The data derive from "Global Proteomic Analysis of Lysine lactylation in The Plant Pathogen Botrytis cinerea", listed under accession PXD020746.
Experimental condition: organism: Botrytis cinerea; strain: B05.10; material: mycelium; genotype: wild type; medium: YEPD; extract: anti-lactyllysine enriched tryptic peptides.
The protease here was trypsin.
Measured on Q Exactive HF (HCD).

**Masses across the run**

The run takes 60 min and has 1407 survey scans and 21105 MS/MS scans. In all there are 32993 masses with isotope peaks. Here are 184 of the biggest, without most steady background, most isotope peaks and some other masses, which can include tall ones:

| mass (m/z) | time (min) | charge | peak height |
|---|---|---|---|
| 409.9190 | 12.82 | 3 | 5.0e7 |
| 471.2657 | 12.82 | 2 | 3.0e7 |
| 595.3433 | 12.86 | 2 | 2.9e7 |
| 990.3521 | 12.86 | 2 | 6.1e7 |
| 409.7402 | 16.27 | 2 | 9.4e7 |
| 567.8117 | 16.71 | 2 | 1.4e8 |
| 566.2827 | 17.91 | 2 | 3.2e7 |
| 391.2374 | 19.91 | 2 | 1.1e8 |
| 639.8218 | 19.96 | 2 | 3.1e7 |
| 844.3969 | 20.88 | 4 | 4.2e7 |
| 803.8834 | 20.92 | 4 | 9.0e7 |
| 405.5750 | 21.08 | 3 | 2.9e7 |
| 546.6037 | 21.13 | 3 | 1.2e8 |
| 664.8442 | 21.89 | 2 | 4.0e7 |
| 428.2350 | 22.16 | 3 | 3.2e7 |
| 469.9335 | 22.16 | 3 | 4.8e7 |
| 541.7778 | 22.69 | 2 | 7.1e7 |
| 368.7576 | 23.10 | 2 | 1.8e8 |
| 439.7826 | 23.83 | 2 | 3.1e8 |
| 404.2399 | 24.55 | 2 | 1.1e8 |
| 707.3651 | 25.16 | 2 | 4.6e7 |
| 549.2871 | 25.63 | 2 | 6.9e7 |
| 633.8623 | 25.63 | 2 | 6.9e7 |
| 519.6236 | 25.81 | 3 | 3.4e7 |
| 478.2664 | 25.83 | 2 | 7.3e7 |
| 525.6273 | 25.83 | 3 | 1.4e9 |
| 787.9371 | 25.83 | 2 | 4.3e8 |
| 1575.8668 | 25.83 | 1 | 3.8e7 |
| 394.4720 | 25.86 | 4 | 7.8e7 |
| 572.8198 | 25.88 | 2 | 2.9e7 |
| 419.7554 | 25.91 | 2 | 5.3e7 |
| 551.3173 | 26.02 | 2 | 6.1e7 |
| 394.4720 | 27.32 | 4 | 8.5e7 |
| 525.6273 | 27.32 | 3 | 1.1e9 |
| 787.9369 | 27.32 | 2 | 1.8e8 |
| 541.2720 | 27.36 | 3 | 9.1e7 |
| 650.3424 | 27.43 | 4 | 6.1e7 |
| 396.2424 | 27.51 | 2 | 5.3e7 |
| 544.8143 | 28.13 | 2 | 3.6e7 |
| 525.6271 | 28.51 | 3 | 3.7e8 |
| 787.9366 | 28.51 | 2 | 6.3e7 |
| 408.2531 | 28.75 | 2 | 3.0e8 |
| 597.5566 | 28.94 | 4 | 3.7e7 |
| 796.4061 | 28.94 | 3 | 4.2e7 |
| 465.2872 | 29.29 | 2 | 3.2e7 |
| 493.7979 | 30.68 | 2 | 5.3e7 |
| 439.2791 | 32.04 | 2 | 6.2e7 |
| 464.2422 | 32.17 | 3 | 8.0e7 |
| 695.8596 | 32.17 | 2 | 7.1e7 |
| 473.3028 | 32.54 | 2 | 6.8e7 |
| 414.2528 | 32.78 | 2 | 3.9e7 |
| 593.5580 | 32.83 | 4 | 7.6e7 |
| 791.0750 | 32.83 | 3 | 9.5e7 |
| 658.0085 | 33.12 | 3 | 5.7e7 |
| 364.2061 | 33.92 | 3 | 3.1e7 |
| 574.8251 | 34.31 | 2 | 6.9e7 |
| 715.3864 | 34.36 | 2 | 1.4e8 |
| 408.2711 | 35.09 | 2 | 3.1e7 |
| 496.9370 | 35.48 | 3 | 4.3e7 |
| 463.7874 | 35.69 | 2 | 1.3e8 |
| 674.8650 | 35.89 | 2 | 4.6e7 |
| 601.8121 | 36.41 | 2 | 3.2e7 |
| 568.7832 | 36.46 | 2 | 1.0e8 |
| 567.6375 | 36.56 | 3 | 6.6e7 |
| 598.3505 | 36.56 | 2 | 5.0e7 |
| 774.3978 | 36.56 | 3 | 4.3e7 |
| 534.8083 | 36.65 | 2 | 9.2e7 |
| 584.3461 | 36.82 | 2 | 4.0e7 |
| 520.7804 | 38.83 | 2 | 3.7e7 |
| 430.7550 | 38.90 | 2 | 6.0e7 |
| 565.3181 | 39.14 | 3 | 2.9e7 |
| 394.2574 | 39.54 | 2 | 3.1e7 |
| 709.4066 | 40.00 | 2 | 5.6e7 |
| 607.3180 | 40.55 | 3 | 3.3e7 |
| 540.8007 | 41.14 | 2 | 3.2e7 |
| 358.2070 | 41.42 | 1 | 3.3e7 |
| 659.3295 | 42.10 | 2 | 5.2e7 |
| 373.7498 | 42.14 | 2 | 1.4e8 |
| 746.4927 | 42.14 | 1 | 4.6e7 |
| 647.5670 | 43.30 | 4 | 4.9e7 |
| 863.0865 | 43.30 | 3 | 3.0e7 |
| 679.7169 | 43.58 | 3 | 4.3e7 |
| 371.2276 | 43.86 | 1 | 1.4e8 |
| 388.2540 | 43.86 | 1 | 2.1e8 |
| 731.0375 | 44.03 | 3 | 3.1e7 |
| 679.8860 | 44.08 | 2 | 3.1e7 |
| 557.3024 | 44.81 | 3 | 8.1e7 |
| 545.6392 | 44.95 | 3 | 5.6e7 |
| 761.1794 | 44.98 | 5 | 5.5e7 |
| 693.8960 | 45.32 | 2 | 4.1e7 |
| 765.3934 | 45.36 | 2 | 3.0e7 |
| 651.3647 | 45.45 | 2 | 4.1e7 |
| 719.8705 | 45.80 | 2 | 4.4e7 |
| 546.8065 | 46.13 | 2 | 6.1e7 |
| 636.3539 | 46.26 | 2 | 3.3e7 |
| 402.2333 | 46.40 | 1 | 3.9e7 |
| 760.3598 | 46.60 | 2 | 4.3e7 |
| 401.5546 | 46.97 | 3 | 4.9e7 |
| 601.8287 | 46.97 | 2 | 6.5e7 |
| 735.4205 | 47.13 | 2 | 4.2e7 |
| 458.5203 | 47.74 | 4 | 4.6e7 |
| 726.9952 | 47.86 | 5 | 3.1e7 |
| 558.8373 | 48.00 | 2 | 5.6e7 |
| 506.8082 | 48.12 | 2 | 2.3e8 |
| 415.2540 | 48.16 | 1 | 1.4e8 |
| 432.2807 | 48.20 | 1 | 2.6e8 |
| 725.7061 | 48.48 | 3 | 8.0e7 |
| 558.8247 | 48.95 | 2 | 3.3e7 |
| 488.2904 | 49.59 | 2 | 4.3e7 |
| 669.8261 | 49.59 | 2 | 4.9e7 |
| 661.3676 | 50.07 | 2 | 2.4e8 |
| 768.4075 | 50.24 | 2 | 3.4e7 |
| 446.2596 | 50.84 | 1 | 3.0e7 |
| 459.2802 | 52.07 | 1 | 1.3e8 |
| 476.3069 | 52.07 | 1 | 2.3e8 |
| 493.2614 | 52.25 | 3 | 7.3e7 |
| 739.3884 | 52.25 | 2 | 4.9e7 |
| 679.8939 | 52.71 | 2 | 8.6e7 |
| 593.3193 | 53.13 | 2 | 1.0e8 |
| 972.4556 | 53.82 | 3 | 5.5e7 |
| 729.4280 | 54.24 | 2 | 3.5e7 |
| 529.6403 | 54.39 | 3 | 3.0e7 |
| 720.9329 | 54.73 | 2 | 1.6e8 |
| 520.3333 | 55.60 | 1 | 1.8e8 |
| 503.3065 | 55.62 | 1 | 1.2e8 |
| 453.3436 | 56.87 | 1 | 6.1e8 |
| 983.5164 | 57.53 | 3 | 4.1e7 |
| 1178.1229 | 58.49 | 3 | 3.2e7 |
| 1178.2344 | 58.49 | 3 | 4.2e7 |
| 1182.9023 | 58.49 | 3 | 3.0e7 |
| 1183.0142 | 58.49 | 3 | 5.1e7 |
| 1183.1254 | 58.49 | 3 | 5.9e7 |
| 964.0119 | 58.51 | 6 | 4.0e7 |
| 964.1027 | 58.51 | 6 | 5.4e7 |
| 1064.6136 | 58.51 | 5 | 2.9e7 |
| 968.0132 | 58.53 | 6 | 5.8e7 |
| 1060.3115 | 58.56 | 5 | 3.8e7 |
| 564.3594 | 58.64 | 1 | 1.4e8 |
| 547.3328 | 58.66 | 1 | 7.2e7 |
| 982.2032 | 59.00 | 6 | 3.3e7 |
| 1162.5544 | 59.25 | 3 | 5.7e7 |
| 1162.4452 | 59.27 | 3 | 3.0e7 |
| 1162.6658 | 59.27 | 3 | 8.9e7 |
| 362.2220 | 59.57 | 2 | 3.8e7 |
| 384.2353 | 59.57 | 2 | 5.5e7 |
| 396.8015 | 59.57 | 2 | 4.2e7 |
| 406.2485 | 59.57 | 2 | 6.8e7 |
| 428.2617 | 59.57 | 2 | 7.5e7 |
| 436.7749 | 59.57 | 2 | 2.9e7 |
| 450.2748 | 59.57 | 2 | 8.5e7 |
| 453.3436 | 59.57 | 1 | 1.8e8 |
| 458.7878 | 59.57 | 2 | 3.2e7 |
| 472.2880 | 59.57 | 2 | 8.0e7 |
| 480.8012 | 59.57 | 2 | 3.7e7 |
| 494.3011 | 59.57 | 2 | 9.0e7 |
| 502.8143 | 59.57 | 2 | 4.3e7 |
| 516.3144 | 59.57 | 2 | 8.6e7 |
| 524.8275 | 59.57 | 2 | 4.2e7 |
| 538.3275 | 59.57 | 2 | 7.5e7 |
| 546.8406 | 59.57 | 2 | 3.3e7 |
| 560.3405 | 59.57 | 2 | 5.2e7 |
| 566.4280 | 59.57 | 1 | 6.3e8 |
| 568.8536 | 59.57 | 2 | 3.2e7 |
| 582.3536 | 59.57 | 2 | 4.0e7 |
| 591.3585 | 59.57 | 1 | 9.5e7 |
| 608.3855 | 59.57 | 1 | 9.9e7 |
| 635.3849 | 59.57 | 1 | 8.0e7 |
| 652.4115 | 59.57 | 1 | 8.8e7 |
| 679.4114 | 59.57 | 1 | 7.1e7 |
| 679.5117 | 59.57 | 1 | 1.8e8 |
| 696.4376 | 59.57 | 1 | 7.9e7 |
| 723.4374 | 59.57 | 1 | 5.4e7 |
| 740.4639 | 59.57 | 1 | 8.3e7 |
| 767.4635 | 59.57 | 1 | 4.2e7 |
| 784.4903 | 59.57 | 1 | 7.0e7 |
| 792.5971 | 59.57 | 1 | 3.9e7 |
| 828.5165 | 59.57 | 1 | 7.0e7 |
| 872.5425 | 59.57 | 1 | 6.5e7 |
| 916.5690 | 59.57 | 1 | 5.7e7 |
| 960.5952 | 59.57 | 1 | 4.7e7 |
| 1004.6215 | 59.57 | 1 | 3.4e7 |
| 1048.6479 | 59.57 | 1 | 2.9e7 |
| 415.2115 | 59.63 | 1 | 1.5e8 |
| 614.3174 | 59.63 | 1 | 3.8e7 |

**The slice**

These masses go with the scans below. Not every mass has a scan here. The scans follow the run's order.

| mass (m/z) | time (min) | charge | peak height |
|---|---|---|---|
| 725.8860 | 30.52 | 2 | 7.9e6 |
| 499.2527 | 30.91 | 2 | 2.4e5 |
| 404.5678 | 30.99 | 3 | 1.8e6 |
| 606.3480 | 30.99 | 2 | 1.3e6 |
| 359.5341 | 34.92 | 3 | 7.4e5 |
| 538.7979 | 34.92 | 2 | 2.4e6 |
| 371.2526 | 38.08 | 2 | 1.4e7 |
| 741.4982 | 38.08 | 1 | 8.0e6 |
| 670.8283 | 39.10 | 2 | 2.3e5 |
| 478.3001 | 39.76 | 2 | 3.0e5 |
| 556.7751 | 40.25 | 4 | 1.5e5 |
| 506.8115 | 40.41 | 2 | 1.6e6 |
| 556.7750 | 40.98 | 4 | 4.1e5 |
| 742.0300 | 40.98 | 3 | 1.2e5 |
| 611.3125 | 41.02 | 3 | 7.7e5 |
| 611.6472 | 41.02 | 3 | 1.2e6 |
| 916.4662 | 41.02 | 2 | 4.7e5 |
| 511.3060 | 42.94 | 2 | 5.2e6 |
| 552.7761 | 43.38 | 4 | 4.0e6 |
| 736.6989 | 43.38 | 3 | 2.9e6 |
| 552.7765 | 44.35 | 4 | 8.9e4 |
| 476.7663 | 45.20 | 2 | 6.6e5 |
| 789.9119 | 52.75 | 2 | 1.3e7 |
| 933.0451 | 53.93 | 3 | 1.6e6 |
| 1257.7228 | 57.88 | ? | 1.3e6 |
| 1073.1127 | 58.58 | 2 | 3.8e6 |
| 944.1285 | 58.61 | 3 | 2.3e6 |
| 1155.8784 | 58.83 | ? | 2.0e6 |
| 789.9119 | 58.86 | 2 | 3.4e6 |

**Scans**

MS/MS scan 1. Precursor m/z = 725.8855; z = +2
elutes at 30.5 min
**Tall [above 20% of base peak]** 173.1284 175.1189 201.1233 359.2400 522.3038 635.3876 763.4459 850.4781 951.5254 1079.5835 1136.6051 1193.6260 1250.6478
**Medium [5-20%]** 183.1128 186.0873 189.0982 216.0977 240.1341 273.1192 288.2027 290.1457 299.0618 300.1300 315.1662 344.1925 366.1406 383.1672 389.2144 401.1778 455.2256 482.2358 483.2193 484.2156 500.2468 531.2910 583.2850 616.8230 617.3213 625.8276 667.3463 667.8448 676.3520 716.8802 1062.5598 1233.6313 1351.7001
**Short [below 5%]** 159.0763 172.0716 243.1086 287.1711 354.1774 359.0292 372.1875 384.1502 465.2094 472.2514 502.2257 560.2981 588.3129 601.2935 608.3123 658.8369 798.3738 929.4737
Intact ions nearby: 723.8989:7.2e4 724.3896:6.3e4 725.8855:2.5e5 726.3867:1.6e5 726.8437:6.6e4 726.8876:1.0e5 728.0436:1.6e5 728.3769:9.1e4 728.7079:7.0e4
Identified fragments: 951.53 y8, 850.48 y7, 1250.65 y12, 522.30 y4, 359.24 y3, 175.12 y1, 173.13 a2, 763.45 y6, 635.39 y5, 201.12 b2, 1136.61 y10, 1079.58 y9, 1193.63 y11, 288.20 y2, 676.35 y13++, 240.13 b3-H2O, 300.13 internal GGGQ, 716.88 precursor-H2O++, 617.32 y12-H2O++ iso1, 186.09 internal GQ, 667.84 y13-NH3++, 500.25 b6, 616.82 y12-H2O++, 667.35 y13-H2O++, 1351.70 y13, 273.12 internal TGGG, 625.83 y12++, 1233.63 y12-NH3, 315.17 b4, 183.11 b2-H2O, 583.29 b7-H2O, 344.19 a5, 216.10 internal SQ, 1062.56 y9-NH3, 531.29 y9-H2O++, 482.24 b6-H2O, 483.22 b6-NH3, 601.29 b7, 372.19 b5, 472.25 a6, 243.11 internal GGQ, 560.30 y10-NH3++, 354.18 b5-H2O, 172.07 internal GGG, 287.17 a4, 588.31 y11-H2O++, 159.08 internal TG, 929.47 b10, 798.37 b9-H2O
Possible sequences:
1) VTGGGQTSQIYAIR: very high, 99%

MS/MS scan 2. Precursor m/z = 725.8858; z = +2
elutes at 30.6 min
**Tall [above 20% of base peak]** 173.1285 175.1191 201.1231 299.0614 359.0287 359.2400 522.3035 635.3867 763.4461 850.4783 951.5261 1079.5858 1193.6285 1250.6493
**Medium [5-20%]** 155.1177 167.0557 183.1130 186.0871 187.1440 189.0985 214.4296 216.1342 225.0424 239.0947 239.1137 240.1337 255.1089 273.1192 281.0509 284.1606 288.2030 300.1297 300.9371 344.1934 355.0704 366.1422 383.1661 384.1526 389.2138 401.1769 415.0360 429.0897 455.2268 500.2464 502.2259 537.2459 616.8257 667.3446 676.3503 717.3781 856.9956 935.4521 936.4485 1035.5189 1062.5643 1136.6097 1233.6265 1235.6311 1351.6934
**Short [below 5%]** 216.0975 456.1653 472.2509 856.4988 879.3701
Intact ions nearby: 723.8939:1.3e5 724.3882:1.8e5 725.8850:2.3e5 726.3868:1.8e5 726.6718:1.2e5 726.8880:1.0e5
The same precursor as scan 1 and at about the same time. The peaks in common include scan 1's y7, y8, y9, y10, y11, y12, y13 and y13++.
Identified fragments: 951.53 y8, 850.48 y7, 1250.65 y12, 522.30 y4, 173.13 a2, 175.12 y1, 359.24 y3, 763.45 y6, 201.12 b2, 635.39 y5, 1079.59 y9, 1193.63 y11, 288.20 y2, 240.13 b3-H2O, 1136.61 y10, 676.35 y13++, 186.09 internal GQ, 667.34 y13-H2O++, 300.13 internal GGGQ, 616.83 y12-H2O++, 717.38 precursor-NH3++, 1233.63 y12-NH3, 183.11 b2-H2O, 273.12 internal TGGG, 500.25 b6, 1351.69 y13, 1062.56 y9-NH3, 472.25 a6, 216.10 internal SQ
Possible sequences:
1) VTGGGQTSQIYAIR: very high, 99%

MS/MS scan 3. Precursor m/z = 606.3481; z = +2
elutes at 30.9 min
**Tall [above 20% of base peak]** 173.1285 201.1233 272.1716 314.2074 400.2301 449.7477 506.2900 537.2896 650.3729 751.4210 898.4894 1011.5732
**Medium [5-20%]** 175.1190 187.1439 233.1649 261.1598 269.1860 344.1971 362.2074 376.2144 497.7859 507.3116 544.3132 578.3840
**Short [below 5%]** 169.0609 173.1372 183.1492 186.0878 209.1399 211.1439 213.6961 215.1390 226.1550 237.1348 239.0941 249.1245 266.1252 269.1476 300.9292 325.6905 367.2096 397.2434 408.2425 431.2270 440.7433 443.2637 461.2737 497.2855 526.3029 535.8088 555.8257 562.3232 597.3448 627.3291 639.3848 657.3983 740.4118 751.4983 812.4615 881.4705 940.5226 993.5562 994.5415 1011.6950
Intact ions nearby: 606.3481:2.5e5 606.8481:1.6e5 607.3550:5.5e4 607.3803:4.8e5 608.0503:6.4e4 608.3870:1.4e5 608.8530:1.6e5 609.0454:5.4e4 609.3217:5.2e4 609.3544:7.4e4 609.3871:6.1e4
Identified fragments: 201.12 b2, 173.13 a2, 898.49 y7, 751.42 y6, 1011.57 y8, 537.29 y4, 506.29 y8++, 650.37 y5, 314.21 b3, 272.17 y2, 400.23 y3, 449.75 y7++, 376.21 y6++, 233.16 internal IF-CO, 261.16 internal IF, 187.14 internal TI-CO, 344.20 internal IFT-H2O, 544.31 b5-H2O, 175.12 y1, 497.79 y8-H2O++ iso1, 362.21 internal IFT, 555.83 y9++, 497.29 y8-H2O++, 440.74 y7-H2O++, 325.69 y5++, 367.21 y6-H2O++, 562.32 b5, 657.40 b6-H2O, 993.56 y8-H2O, 266.13 internal HQ, 881.47 y7-NH3, 940.52 b8, 994.54 y8-NH3, 597.34 precursor-H2O++, 249.12 internal FT, 215.14 internal TI, 461.27 b4, 443.26 b4-H2O, 812.46 b7
Possible sequences:
1) TVIFTIHQPR: very high, 99%

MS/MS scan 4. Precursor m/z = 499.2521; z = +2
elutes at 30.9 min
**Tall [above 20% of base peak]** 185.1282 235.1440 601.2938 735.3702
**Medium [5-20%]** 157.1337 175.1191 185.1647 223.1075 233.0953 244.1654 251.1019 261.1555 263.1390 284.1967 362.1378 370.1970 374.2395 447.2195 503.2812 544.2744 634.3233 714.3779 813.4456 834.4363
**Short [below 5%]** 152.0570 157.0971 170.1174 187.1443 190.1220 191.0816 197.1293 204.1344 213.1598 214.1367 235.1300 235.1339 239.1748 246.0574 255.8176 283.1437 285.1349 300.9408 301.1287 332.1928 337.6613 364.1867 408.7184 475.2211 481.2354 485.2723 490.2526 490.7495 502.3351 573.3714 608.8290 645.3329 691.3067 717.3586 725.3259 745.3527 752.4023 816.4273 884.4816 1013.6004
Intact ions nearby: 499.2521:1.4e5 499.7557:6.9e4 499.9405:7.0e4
Identified fragments: 735.37 y7, 235.14 a2, 263.14 b2, 261.16 y3, 374.24 y4, 634.32 y6, 503.28 y5, 834.44 y8, 362.14 internal TME, 233.10 internal TM, 485.27 y5-H2O, 816.43 y8-H2O, 204.13 y2, 364.19 b3, 717.36 y7-H2O, 408.72 y8-H2O++, 490.75 precursor-H2O++ iso1, 475.22 internal TMEL, 490.25 precursor-H2O++
Possible sequences:
1) YVTMELGGK: high, 90%

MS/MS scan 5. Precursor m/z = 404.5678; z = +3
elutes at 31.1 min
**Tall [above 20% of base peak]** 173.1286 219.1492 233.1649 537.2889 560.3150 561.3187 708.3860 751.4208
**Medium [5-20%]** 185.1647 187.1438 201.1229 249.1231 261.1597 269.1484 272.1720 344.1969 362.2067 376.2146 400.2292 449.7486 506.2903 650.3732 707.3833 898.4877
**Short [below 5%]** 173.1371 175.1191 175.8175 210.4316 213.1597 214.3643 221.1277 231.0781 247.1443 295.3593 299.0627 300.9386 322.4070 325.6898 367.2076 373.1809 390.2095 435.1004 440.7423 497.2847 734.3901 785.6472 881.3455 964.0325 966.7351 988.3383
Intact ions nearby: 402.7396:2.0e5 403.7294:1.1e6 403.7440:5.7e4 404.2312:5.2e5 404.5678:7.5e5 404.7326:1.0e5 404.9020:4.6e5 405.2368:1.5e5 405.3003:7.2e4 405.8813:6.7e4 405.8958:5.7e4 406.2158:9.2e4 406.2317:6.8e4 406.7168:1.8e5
The same neutral mass as scan 3, at another charge and at about the same time. Recurring here: that scan's y4, y5, y5++, y6, y6++, y7, y7++ and y8++.
Identified fragments: 173.13 a2, 537.29 y4, 751.42 y6, 233.16 internal IF-CO, 201.12 b2, 449.75 y7++, 269.15 y4++, 650.37 y5, 272.17 y2, 898.49 y7, 261.16 internal IF, 376.21 y6++, 400.23 y3, 185.16 internal VI-CO, 506.29 y8++, 362.21 internal IFT, 249.12 internal FT, 344.20 internal IFT-H2O, 325.69 y5++, 175.12 y1, 221.13 internal FT-CO, 440.74 y7-H2O++, 213.16 internal VI, 734.39 y6-NH3, 367.21 y6-H2O++, 497.28 y8-H2O++
Possible sequences:
1) TVIFTIHQPR: very high, 99%

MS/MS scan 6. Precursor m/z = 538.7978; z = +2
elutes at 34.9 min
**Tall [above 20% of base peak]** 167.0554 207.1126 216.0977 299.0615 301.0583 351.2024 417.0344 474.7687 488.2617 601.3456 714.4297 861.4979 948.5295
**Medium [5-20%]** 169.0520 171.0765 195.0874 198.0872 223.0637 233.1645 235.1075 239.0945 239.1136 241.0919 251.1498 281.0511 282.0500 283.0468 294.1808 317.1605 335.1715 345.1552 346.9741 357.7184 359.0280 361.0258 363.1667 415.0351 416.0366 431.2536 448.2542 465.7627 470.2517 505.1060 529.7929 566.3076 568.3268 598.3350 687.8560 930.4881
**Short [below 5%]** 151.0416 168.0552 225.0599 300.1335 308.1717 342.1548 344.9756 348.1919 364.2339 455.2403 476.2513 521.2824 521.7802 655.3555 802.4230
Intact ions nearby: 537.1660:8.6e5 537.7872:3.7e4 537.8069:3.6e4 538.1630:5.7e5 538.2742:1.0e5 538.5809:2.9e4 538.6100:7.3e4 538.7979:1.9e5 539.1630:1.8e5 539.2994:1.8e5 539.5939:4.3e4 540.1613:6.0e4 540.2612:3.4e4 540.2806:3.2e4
Identified fragments: 714.43 y6, 601.35 y5, 488.26 y4, 948.53 y8, 207.11 internal SF-CO, 351.20 y3, 861.50 y7, 474.77 y8++, 216.10 b3, 235.11 internal SF, 345.16 b4-H2O, 431.25 y7++, 198.09 b3-H2O, 465.76 y8-H2O++, 294.18 y2, 335.17 a4, 195.09 internal HG, 470.25 y4-H2O, 363.17 b4, 448.25 a5, 357.72 y6++, 930.49 b9, 251.15 internal LH, 529.79 precursor-H2O++, 348.19 internal SFI, 455.24 internal LHGF, 342.15 internal HGF, 364.23 internal ILH, 308.17 internal LHG, 476.25 b5
Possible sequences:
1) GASFILHGFK: very high, 99%

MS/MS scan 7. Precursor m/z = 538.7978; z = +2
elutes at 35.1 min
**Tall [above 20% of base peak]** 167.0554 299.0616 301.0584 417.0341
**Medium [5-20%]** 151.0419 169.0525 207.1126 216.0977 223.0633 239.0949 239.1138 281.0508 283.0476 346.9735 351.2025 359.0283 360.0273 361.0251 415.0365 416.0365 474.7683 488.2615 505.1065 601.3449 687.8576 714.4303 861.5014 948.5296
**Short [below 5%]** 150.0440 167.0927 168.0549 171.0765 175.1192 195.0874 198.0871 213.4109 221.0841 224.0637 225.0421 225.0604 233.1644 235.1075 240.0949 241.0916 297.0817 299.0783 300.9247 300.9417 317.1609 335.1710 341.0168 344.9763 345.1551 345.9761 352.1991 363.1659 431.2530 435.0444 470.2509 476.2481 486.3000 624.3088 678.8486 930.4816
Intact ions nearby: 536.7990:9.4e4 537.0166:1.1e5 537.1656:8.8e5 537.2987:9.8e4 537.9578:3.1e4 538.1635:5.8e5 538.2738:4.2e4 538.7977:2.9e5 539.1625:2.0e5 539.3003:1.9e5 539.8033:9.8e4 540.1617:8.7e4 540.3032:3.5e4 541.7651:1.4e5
Same precursor as scan 6 and at about the same time. Recurring here: scan 6's y3, y4, y5, y6, y7, y7++, y8 and y8++.
Identified fragments: 714.43 y6, 601.34 y5, 488.26 y4, 948.53 y8, 351.20 y3, 861.50 y7, 216.10 b3, 474.77 y8++, 198.09 b3-H2O, 345.16 b4-H2O, 363.17 b4, 431.25 y7++, 476.25 b5, 335.17 a4, 930.48 b9, 470.25 y4-H2O
Possible sequences:
1) GASFILHGFK: very high, 99%

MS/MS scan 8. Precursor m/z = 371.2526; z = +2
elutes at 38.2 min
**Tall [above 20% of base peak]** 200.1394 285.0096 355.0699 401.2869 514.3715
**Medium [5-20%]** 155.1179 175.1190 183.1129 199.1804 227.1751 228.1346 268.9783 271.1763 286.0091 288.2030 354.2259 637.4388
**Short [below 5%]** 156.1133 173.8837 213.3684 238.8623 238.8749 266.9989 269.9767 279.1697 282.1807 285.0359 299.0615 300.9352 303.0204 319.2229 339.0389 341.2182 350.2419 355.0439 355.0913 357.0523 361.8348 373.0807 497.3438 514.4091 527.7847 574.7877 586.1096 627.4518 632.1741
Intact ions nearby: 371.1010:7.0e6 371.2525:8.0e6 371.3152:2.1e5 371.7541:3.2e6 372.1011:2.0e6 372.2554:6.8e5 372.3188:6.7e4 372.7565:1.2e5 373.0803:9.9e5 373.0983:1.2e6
Identified fragments: 514.37 y4, 200.14 a3, 401.29 y3, 175.12 y1, 288.20 y2, 228.13 b3, 271.18 y2-NH3, 199.18 internal II-CO, 227.18 internal II, 497.34 y4-NH3, 341.22 b4, 627.45 y5
Possible sequences:
1) GGIIIIR: high, 90%
2) GIGLLLR: very low, 10%
The evidence is split between these peptides.

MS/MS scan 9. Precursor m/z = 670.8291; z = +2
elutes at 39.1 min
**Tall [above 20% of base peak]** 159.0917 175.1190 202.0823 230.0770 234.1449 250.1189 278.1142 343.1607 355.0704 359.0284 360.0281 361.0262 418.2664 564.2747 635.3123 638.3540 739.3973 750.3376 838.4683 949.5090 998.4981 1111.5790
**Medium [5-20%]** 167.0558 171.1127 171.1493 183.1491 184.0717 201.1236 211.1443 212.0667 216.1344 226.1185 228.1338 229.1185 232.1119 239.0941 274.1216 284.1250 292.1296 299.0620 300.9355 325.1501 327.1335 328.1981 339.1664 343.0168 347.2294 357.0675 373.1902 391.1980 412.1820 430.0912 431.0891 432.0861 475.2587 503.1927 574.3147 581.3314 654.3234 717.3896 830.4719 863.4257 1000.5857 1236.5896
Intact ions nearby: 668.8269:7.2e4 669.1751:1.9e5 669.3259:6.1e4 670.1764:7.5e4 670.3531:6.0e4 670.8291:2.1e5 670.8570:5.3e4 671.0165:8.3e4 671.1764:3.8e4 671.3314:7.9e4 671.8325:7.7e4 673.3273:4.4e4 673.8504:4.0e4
Identified fragments: 739.40 y7, 998.50 y9, 230.08 b2, 838.47 y8, 343.16 b3, 638.35 y6, 202.08 a2, 1111.58 y10, 234.14 y2, 418.27 y4, 201.12 internal VT, 274.12 internal LC[Carbamidomethyl], 216.13 y2-H2O, 347.23 y3, 503.19 b4, 581.33 y5, 325.15 b3-H2O, 292.13 internal GYA, 229.12 internal DL, 212.07 b2-H2O, 373.19 internal LC[Carbamidomethyl]V
Possible sequences:
1) NDLC[Carbamidomethyl]VTGYALSK: very high, 99%

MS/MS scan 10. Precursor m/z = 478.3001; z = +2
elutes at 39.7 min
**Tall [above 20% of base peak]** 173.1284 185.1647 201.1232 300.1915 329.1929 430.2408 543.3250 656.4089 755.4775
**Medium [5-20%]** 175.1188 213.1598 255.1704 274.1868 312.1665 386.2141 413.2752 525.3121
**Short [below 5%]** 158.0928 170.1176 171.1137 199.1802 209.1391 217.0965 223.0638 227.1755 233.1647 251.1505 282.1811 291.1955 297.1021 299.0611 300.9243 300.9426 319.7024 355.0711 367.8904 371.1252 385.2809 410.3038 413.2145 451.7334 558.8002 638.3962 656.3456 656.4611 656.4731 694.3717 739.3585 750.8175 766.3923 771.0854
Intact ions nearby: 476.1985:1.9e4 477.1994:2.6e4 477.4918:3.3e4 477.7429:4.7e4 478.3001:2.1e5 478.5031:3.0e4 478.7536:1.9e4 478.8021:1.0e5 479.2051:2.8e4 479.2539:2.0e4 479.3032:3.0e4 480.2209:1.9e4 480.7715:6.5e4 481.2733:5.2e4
Identified fragments: 656.41 y6, 201.12 b2, 543.33 y5, 173.13 a2, 755.48 y7, 300.19 b3, 430.24 y4, 185.16 internal LV-CO, 329.19 y3, 213.16 internal LV, 175.12 y1, 312.17 y3-NH3, 525.31 y5-H2O, 413.28 b4, 385.28 a4, 227.18 internal IL, 638.40 y6-H2O, 158.09 y1-NH3, 199.18 internal IL-CO, 413.21 y4-NH3, 282.18 b3-H2O, 319.70 y6-H2O++
Possible sequences:
1) SLVILTPGR: very high, 99%

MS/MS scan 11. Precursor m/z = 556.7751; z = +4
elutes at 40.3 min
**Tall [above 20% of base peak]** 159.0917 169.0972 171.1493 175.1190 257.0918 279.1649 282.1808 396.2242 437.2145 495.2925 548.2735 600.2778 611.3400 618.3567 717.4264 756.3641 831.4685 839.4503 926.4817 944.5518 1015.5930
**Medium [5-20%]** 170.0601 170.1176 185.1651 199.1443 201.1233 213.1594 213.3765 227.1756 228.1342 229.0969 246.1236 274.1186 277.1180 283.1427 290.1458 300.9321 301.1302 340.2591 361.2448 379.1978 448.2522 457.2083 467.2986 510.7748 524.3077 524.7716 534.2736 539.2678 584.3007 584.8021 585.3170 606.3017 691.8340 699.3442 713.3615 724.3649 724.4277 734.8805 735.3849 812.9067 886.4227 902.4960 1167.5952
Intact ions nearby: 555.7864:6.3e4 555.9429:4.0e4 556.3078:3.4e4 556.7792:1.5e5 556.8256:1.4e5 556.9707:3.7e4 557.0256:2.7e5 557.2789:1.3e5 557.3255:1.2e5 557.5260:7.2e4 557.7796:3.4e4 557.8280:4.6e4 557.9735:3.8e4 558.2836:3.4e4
Identified fragments: 600.28 y4, 437.21 y3, 159.09 immonium W, 756.36 b12++, 175.12 y1, 606.30 b10++, 585.32 b5, 524.77 b9++, 812.91 b13++, 290.15 y2, 699.34 b11++, 713.36 y5
Possible sequences:
1) AM[Oxidation]RPLPTQHYWNIYFDR: very high, 99%

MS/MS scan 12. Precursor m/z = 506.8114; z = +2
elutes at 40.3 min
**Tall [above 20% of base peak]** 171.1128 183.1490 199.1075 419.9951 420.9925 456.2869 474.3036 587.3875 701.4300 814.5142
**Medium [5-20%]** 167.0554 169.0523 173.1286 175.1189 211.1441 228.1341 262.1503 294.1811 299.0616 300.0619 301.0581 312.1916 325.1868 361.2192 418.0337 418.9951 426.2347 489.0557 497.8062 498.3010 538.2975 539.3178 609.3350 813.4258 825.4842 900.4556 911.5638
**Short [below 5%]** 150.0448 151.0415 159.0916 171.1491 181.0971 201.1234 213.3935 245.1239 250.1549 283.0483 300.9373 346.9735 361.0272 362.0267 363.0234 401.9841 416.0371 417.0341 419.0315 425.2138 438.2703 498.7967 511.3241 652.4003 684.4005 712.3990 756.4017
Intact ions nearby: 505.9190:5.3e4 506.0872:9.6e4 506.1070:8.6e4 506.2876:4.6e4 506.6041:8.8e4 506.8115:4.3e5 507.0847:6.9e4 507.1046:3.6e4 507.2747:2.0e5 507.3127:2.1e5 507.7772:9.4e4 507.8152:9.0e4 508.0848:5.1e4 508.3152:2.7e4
Identified fragments: 701.43 y6, 814.51 y7, 474.30 y4, 171.11 a2, 587.39 y5, 183.15 internal PI-CO, 456.29 y8++, 199.11 b2, 361.22 y3, 211.14 internal PI, 426.23 b4, 262.15 y2, 911.56 y8, 312.19 b3, 228.13 internal IN, 175.12 y1, 325.19 internal PIN, 498.30 precursor-NH3++, 294.18 b3-H2O, 539.32 b5, 497.81 precursor-H2O++, 438.27 internal PINI, 511.32 a5, 684.40 y6-NH3, 652.40 b6, 181.10 b2-H2O, 245.12 y2-NH3
Possible sequences:
1) TPINILVSR: very high, 99%
Probably co-isolated: LSGFALYSR, 2+, precursor 507.27. Ions: 201.12 b2, 425.21 y3, 538.30 y4, 609.34 y5, 756.40 y6, 813.43 y7, 900.46 y8

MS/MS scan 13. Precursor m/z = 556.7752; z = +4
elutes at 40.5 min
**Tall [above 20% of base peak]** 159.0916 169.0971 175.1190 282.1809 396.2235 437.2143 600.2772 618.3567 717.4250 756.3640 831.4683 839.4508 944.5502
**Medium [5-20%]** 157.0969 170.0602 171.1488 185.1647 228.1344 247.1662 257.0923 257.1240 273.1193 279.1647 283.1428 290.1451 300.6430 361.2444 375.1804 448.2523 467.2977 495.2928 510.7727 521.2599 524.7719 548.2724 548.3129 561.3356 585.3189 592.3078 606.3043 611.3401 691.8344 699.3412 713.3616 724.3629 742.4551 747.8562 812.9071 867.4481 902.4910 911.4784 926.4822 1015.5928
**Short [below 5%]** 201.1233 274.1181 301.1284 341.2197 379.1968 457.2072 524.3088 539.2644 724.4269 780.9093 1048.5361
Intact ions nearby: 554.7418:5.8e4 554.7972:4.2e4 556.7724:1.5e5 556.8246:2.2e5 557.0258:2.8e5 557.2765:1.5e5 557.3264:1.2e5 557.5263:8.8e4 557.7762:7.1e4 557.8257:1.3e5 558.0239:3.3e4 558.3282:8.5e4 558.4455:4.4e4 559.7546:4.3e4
Same precursor as scan 11 and at about the same time. The peaks in common include scan 11's b11++, b12++, b13++, y1, y2, y3, y4 and y5.
Identified fragments: 600.28 y4, 437.21 y3, 756.36 b12++, 175.12 y1, 159.09 immonium W, 606.30 b10++, 585.32 b5, 812.91 b13++, 524.77 b9++, 699.34 b11++, 290.15 y2, 911.48 b8, 713.36 y5, 747.86 b12-NH3++, 300.64 y4++, 228.13 internal NI, 273.12 y2-NH3, 375.18 b3, 1048.54 b9, 301.13 internal HY
Possible sequences:
1) AM[Oxidation]RPLPTQHYWNIYFDR: very high, 99%

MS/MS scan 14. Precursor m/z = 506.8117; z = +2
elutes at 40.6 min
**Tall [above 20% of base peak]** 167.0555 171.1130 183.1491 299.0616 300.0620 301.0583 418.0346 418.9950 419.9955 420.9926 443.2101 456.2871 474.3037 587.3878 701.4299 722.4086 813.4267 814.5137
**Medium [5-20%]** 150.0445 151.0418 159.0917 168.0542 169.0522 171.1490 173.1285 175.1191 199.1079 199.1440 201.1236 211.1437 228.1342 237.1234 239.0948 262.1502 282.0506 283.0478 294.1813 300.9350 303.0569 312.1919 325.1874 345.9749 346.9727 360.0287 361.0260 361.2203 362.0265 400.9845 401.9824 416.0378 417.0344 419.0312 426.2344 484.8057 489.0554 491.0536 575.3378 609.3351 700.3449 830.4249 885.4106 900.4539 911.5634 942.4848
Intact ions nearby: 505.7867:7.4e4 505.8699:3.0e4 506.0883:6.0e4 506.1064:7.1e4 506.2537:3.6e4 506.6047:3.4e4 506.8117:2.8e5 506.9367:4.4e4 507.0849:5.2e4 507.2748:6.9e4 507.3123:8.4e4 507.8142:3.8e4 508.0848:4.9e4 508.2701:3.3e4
Same precursor as scan 12 and at about the same time. Shared peaks include that scan's y2, y3, y4, y5, y6, y7, y8 and y8++.
Identified fragments: 701.43 y6, 814.51 y7, 474.30 y4, 456.29 y8++, 171.11 a2, 587.39 y5, 175.12 y1, 199.11 b2, 361.22 y3, 911.56 y8, 426.23 b4, 325.19 internal PIN, 294.18 b3-H2O, 262.15 y2, 312.19 b3
Possible sequences:
1) TPINILVSR: very high, 99%

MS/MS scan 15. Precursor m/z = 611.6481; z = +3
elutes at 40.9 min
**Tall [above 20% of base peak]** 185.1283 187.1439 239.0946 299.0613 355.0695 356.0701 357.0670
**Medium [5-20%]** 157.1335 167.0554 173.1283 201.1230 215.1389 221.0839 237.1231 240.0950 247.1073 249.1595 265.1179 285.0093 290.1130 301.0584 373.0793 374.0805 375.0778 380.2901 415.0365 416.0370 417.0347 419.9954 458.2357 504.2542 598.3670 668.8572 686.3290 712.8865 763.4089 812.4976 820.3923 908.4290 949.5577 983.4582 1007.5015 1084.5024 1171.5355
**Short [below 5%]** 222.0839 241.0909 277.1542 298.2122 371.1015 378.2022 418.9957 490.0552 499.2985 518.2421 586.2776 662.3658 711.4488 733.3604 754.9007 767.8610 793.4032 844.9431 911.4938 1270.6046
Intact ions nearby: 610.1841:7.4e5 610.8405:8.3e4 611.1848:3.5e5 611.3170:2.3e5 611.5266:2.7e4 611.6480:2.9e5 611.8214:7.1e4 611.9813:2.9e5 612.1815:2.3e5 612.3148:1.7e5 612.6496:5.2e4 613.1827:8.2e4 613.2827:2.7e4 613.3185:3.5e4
Identified fragments: 185.13 b2, 1171.54 y10, 157.13 a2, 820.39 y7, 983.46 y8, 1084.50 y9, 458.24 y4, 686.33 y12++, 733.36 y6, 298.21 b3, 767.86 y13++, 586.28 y10++, 1270.60 y11
Possible sequences:
1) LALYTVSTYSFQSHSK isolated at M+1: very high, 99%

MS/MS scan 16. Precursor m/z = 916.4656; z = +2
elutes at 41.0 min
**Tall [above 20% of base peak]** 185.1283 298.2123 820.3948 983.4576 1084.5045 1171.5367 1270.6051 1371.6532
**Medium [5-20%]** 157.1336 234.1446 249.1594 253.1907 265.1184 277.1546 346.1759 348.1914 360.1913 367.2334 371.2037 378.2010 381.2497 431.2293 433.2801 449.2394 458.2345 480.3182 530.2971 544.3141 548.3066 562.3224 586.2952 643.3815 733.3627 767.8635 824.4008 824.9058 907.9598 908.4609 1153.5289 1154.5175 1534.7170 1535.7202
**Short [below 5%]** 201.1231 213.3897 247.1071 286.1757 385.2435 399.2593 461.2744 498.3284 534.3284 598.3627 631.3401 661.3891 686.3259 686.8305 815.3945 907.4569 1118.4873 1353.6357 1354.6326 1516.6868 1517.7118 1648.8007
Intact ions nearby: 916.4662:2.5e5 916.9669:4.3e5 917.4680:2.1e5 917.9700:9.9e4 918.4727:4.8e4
Identified fragments: 1171.54 y10, 1371.65 y12, 298.21 b3, 1270.61 y11, 185.13 b2, 1084.50 y9, 983.46 y8, 820.39 y7, 1535.72 y13 iso1, 458.23 y4, 1534.72 y13, 433.28 a4, 544.31 b5-H2O, 733.36 y6, 643.38 b6-H2O, 1153.53 y10-H2O, 908.46 precursor-H2O++ iso2, 371.20 y3, 157.13 a2, 265.12 internal YT, 449.24 internal ALYT, 360.19 internal LYT-H2O, 234.14 y2, 378.20 internal LYT, 586.30 y5, 277.15 internal LY, 767.86 y13++, 562.32 b5, 907.96 precursor-H2O++ iso1, 824.91 y14++ iso1, 348.19 internal ALY, 249.16 internal LY-CO, 824.40 y14++, 1154.52 y10-NH3, 461.27 b4, 247.11 internal YT-H2O, 1354.63 y12-NH3, 534.33 a5, 661.39 b6, 907.46 precursor-H2O++, 815.39 y14-H2O++, 686.83 y12++ iso1, 201.12 internal TV, 686.33 y12++, 1353.64 y12-H2O
Possible sequences:
1) LALYTVSTYSFQSHSK: very high, 99%

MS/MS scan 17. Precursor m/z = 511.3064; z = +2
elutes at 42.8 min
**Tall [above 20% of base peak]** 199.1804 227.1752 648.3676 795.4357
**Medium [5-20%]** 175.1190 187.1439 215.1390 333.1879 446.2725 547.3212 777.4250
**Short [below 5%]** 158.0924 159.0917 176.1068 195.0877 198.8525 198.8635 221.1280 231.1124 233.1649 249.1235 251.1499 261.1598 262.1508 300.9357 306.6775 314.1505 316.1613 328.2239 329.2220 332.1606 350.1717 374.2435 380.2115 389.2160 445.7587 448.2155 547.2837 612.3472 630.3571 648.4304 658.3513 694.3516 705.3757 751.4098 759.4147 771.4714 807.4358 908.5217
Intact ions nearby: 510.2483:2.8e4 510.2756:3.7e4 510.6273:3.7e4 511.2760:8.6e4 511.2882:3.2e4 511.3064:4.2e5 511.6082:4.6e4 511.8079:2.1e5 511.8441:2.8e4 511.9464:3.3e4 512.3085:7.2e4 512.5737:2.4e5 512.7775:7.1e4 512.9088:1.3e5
Identified fragments: 795.44 y7, 199.18 a2, 648.37 y6, 227.18 b2, 547.32 y5, 446.27 y4, 777.43 y7-H2O, 333.19 y3, 175.12 y1, 221.13 internal FT-CO, 908.52 y8, 249.12 internal FT, 389.22 y7-H2O++, 332.16 internal FTT-H2O, 262.15 y2, 374.24 b3, 630.36 y6-H2O, 261.16 internal IF, 231.11 internal FT-H2O, 233.16 internal IF-CO, 445.76 y8-H2O++, 350.17 internal FTT, 158.09 y1-NH3, 316.16 y3-NH3
Possible sequences:
1) LIFTTIASR: very high, 99%
Probably co-isolated: TLLFVASDR, 2+, precursor 511.29. Ions: 215.14 b2, 328.22 b3, 448.22 y4, 547.28 y5, 694.35 y6, 807.44 y7

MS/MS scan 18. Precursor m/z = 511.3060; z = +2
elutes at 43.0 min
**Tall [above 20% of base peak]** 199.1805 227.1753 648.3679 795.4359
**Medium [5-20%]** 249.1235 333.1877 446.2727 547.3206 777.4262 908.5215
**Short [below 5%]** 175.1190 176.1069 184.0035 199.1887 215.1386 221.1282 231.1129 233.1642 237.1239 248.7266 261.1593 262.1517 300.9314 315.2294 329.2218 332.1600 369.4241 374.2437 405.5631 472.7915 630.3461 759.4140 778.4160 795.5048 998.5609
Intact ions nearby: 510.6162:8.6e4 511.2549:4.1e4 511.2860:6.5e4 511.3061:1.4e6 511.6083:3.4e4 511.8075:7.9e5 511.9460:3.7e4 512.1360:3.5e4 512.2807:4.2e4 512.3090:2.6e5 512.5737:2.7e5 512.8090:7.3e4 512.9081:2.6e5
Same precursor as scan 17 and at about the same time. Shared peaks include scan 17's y1, y2, y3, y4, y5, y6, y7 and y8.
Identified fragments: 795.44 y7, 199.18 a2, 648.37 y6, 227.18 b2, 547.32 y5, 777.43 y7-H2O, 446.27 y4, 333.19 y3, 908.52 y8, 249.12 internal FT, 175.12 y1, 221.13 internal FT-CO, 233.16 internal IF-CO, 231.11 internal FT-H2O, 215.14 internal TI, 262.15 y2, 261.16 internal IF, 778.42 y7-NH3, 374.24 b3
Possible sequences:
1) LIFTTIASR: very high, 99%

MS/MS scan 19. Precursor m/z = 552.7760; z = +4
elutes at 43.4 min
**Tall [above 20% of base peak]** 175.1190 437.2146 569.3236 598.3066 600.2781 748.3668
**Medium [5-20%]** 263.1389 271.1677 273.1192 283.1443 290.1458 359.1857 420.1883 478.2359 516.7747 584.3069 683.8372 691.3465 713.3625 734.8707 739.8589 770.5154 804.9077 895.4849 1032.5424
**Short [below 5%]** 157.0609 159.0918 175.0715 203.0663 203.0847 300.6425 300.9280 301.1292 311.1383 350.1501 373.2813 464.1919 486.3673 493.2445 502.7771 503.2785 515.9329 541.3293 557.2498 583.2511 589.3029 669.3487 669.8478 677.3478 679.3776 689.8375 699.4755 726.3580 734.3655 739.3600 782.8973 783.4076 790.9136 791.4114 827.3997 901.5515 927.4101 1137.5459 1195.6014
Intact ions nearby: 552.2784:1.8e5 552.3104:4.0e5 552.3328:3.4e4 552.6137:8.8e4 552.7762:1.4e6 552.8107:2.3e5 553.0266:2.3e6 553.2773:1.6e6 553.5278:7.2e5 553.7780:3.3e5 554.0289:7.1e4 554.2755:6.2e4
Compared with scan 11, this peptide measures about 16.00 Da lighter. Recurring here: scan 11's y1, y2, y3, y4 and y5. Moved by the same mass, divided by the ion's charge: scan 11's b5 to 569.32, b9++ to 516.77, b10++ to 598.31, b11++ to 691.35, b12++ to 748.37.
Identified fragments: 600.28 y4, 437.21 y3, 748.37 b12++, 175.12 y1, 598.31 b10++, 569.32 b5, 516.77 b9++, 895.48 b8, 359.19 b3, 804.91 b13++, 290.15 y2, 739.86 b12-NH3++, 1032.54 b9, 691.35 b11++, 713.36 y5, 420.19 y3-NH3, 273.12 y2-NH3, 283.14 internal YF-CO, 159.09 immonium W, 300.64 y4++, 583.25 y4-NH3, 301.13 internal HY, 541.33 a5, 350.15 internal YW, 827.40 y6, 311.14 internal YF, 464.19 internal YWN, 739.36 b12-H2O++, 1195.60 b10, 589.30 b10-H2O++, 203.08 b2
Possible sequences:
1) AMRPLPTQHYWNIYFDR: very high, 99%

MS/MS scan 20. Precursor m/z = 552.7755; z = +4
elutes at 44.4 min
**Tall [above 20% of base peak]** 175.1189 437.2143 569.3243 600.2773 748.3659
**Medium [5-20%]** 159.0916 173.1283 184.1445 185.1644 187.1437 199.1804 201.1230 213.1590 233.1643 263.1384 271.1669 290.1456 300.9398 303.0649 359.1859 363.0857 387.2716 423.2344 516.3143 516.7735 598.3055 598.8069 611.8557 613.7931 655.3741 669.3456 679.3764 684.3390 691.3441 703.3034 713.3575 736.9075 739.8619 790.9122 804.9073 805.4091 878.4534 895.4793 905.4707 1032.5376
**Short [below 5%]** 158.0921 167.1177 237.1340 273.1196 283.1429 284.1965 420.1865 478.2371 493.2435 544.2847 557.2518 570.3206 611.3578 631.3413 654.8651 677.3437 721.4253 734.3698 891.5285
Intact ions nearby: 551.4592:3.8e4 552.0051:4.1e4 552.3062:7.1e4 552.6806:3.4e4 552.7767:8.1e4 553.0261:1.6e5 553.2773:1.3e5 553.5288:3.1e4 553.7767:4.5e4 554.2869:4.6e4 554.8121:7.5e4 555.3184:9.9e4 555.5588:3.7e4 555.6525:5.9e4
Same precursor as scan 19. Recurring here: that scan's b11++, b12++, b13++, y1, y2, y3, y4 and y5.
Identified fragments: 437.21 y3, 600.28 y4, 748.37 b12++, 175.12 y1, 569.32 b5, 516.77 b9++, 598.81 b10++ iso1, 598.31 b10++, 159.09 immonium W, 895.48 b8, 290.15 y2, 805.41 b13++ iso1, 804.91 b13++, 691.34 b11++, 1032.54 b9, 359.19 b3, 713.36 y5, 878.45 b8-NH3, 420.19 y3-NH3, 273.12 y2-NH3, 158.09 y1-NH3
Possible sequences:
1) AMRPLPTQHYWNIYFDR: very high, 99%

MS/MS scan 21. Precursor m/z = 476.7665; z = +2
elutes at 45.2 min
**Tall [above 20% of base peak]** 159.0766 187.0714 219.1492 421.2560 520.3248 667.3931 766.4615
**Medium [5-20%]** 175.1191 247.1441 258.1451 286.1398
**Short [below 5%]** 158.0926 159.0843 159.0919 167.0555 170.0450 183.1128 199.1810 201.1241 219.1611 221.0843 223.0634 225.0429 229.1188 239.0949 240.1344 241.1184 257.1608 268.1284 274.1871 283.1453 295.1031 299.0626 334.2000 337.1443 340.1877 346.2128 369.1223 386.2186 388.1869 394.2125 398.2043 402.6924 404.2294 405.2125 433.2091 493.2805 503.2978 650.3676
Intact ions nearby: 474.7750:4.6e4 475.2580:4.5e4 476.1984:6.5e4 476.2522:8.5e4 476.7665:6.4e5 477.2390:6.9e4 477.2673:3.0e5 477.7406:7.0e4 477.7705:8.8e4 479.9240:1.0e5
Identified fragments: 667.39 y5, 187.07 b2, 520.32 y4, 766.46 y6, 421.26 y3, 159.08 a2, 219.15 internal VF-CO, 286.14 b3, 175.12 y1, 247.14 internal VF, 258.15 a3, 404.23 y3-NH3, 274.19 y2, 257.16 y2-NH3, 394.21 internal FVF, 433.21 b4, 346.21 internal VFV, 158.09 y1-NH3, 650.37 y5-NH3, 493.28 internal VFVF, 503.30 y4-NH3, 405.21 a4, 268.13 b3-H2O, 201.12 internal EV-CO, 229.12 internal EV, 334.20 y5++
Possible sequences:
1) GEVFVFVR: very high, 98%

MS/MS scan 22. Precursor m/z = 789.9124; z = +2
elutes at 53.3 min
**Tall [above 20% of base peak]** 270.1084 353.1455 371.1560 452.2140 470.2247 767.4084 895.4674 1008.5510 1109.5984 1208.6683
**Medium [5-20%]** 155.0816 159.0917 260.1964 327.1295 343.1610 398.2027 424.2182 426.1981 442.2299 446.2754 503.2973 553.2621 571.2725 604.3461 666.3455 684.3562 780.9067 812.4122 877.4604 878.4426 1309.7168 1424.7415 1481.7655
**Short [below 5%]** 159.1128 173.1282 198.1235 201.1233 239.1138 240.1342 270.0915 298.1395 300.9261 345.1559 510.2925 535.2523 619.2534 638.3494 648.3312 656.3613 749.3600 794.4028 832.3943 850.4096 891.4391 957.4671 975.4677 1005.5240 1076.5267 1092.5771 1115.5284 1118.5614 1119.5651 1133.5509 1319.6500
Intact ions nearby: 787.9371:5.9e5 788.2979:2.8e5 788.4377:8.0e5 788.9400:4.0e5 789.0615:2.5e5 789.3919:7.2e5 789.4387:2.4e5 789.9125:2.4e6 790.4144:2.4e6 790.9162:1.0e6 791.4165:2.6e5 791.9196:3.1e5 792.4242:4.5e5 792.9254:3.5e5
Identified fragments: 1109.60 y9, 270.11 b3, 895.47 y7, 371.16 b4, 1008.55 y8, 767.41 y6, 353.15 b4-H2O, 452.21 b5-H2O, 470.22 b5, 1208.67 y10, 553.26 b6-H2O, 604.35 y5, 442.23 a5, 1481.77 y13, 503.30 y4, 878.44 y7-NH3, 260.20 y2, 1309.72 y11, 780.91 precursor-H2O++, 571.27 b6, 666.35 b7-H2O, 159.09 immonium W, 1424.74 y12, 155.08 b2, 446.28 y3, 684.36 b7, 877.46 y7-H2O, 812.41 b8, 343.16 a4, 1133.55 b11, 794.40 b8-H2O, 656.36 a7, 201.12 internal TV, 173.13 internal TV-CO, 1115.53 b11-H2O, 1092.58 y9-NH3, 957.47 b9-H2O, 345.16 internal TGW, 1076.53 b10
Possible sequences:
1) PGDTVTIQYTGWLK: very high, 99%

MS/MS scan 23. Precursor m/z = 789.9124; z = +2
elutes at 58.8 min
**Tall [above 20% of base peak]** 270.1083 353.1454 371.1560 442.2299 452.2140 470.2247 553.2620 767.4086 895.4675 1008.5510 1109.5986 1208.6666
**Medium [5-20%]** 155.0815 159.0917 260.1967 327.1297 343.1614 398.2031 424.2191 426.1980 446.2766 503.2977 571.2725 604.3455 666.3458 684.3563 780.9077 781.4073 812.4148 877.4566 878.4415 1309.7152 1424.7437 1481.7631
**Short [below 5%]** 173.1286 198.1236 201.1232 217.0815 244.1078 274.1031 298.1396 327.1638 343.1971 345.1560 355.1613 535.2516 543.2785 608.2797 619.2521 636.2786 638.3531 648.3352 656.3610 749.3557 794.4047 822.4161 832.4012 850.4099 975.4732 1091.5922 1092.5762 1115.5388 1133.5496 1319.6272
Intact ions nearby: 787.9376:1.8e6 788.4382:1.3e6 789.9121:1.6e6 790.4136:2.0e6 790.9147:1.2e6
The same precursor as scan 22, but 6 min later. Recurring here: that scan's y6, y7, y8, y9, y10, y11, y12 and y13.
Identified fragments: 1109.60 y9, 270.11 b3, 371.16 b4, 895.47 y7, 1008.55 y8, 353.15 b4-H2O, 767.41 y6, 452.21 b5-H2O, 470.22 b5, 1208.67 y10, 442.23 a5, 553.26 b6-H2O, 604.35 y5, 878.44 y7-NH3, 503.30 y4, 260.20 y2, 1481.76 y13, 781.41 precursor-H2O++ iso1, 155.08 b2, 159.09 immonium W, 666.35 b7-H2O, 1309.72 y11, 571.27 b6, 780.91 precursor-H2O++, 1424.74 y12, 446.28 y3, 684.36 b7, 343.16 a4, 877.46 y7-H2O, 812.41 b8, 1133.55 b11, 656.36 a7, 1092.58 y9-NH3, 794.40 b8-H2O, 345.16 internal TGW, 1091.59 y9-H2O, 201.12 internal TV, 173.13 internal TV-CO, 975.47 b9, 1319.63 b12, 244.11 internal GW, 543.28 a6, 217.08 internal DT, 274.10 internal GDT, 1115.54 b11-H2O, 343.20 internal TIQ
Possible sequences:
1) PGDTVTIQYTGWLK: very high, 99%

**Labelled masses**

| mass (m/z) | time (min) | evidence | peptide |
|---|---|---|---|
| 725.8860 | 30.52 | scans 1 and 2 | VTGGGQTSQIYAIR |
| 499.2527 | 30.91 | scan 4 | YVTMELGGK |
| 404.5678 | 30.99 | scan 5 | TVIFTIHQPR |
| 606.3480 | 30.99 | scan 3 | TVIFTIHQPR |
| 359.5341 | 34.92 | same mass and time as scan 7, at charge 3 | GASFILHGFK |
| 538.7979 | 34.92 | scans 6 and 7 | GASFILHGFK |
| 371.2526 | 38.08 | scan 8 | GGIIIIR |
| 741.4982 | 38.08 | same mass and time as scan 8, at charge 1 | GGIIIIR |
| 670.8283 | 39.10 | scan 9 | NDLC[Carbamidomethyl]VTGYALSK |
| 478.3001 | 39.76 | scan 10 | SLVILTPGR |
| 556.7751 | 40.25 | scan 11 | AM[Oxidation]RPLPTQHYWNIYFDR |
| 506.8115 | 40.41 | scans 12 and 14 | TPINILVSR |
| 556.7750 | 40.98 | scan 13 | AM[Oxidation]RPLPTQHYWNIYFDR |
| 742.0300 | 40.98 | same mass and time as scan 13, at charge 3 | AM[Oxidation]RPLPTQHYWNIYFDR |
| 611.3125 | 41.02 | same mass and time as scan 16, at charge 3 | LALYTVSTYSFQSHSK |
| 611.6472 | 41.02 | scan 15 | LALYTVSTYSFQSHSK isolated at M+1 |
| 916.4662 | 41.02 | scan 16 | LALYTVSTYSFQSHSK |
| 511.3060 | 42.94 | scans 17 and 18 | LIFTTIASR |
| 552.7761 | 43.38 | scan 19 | AMRPLPTQHYWNIYFDR |
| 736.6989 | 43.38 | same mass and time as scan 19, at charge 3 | AMRPLPTQHYWNIYFDR |
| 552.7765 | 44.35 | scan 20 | AMRPLPTQHYWNIYFDR |
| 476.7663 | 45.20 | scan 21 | GEVFVFVR |
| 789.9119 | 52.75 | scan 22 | PGDTVTIQYTGWLK |
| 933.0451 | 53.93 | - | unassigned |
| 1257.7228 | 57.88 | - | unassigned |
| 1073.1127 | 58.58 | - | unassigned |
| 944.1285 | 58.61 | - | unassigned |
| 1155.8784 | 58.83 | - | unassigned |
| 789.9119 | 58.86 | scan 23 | PGDTVTIQYTGWLK |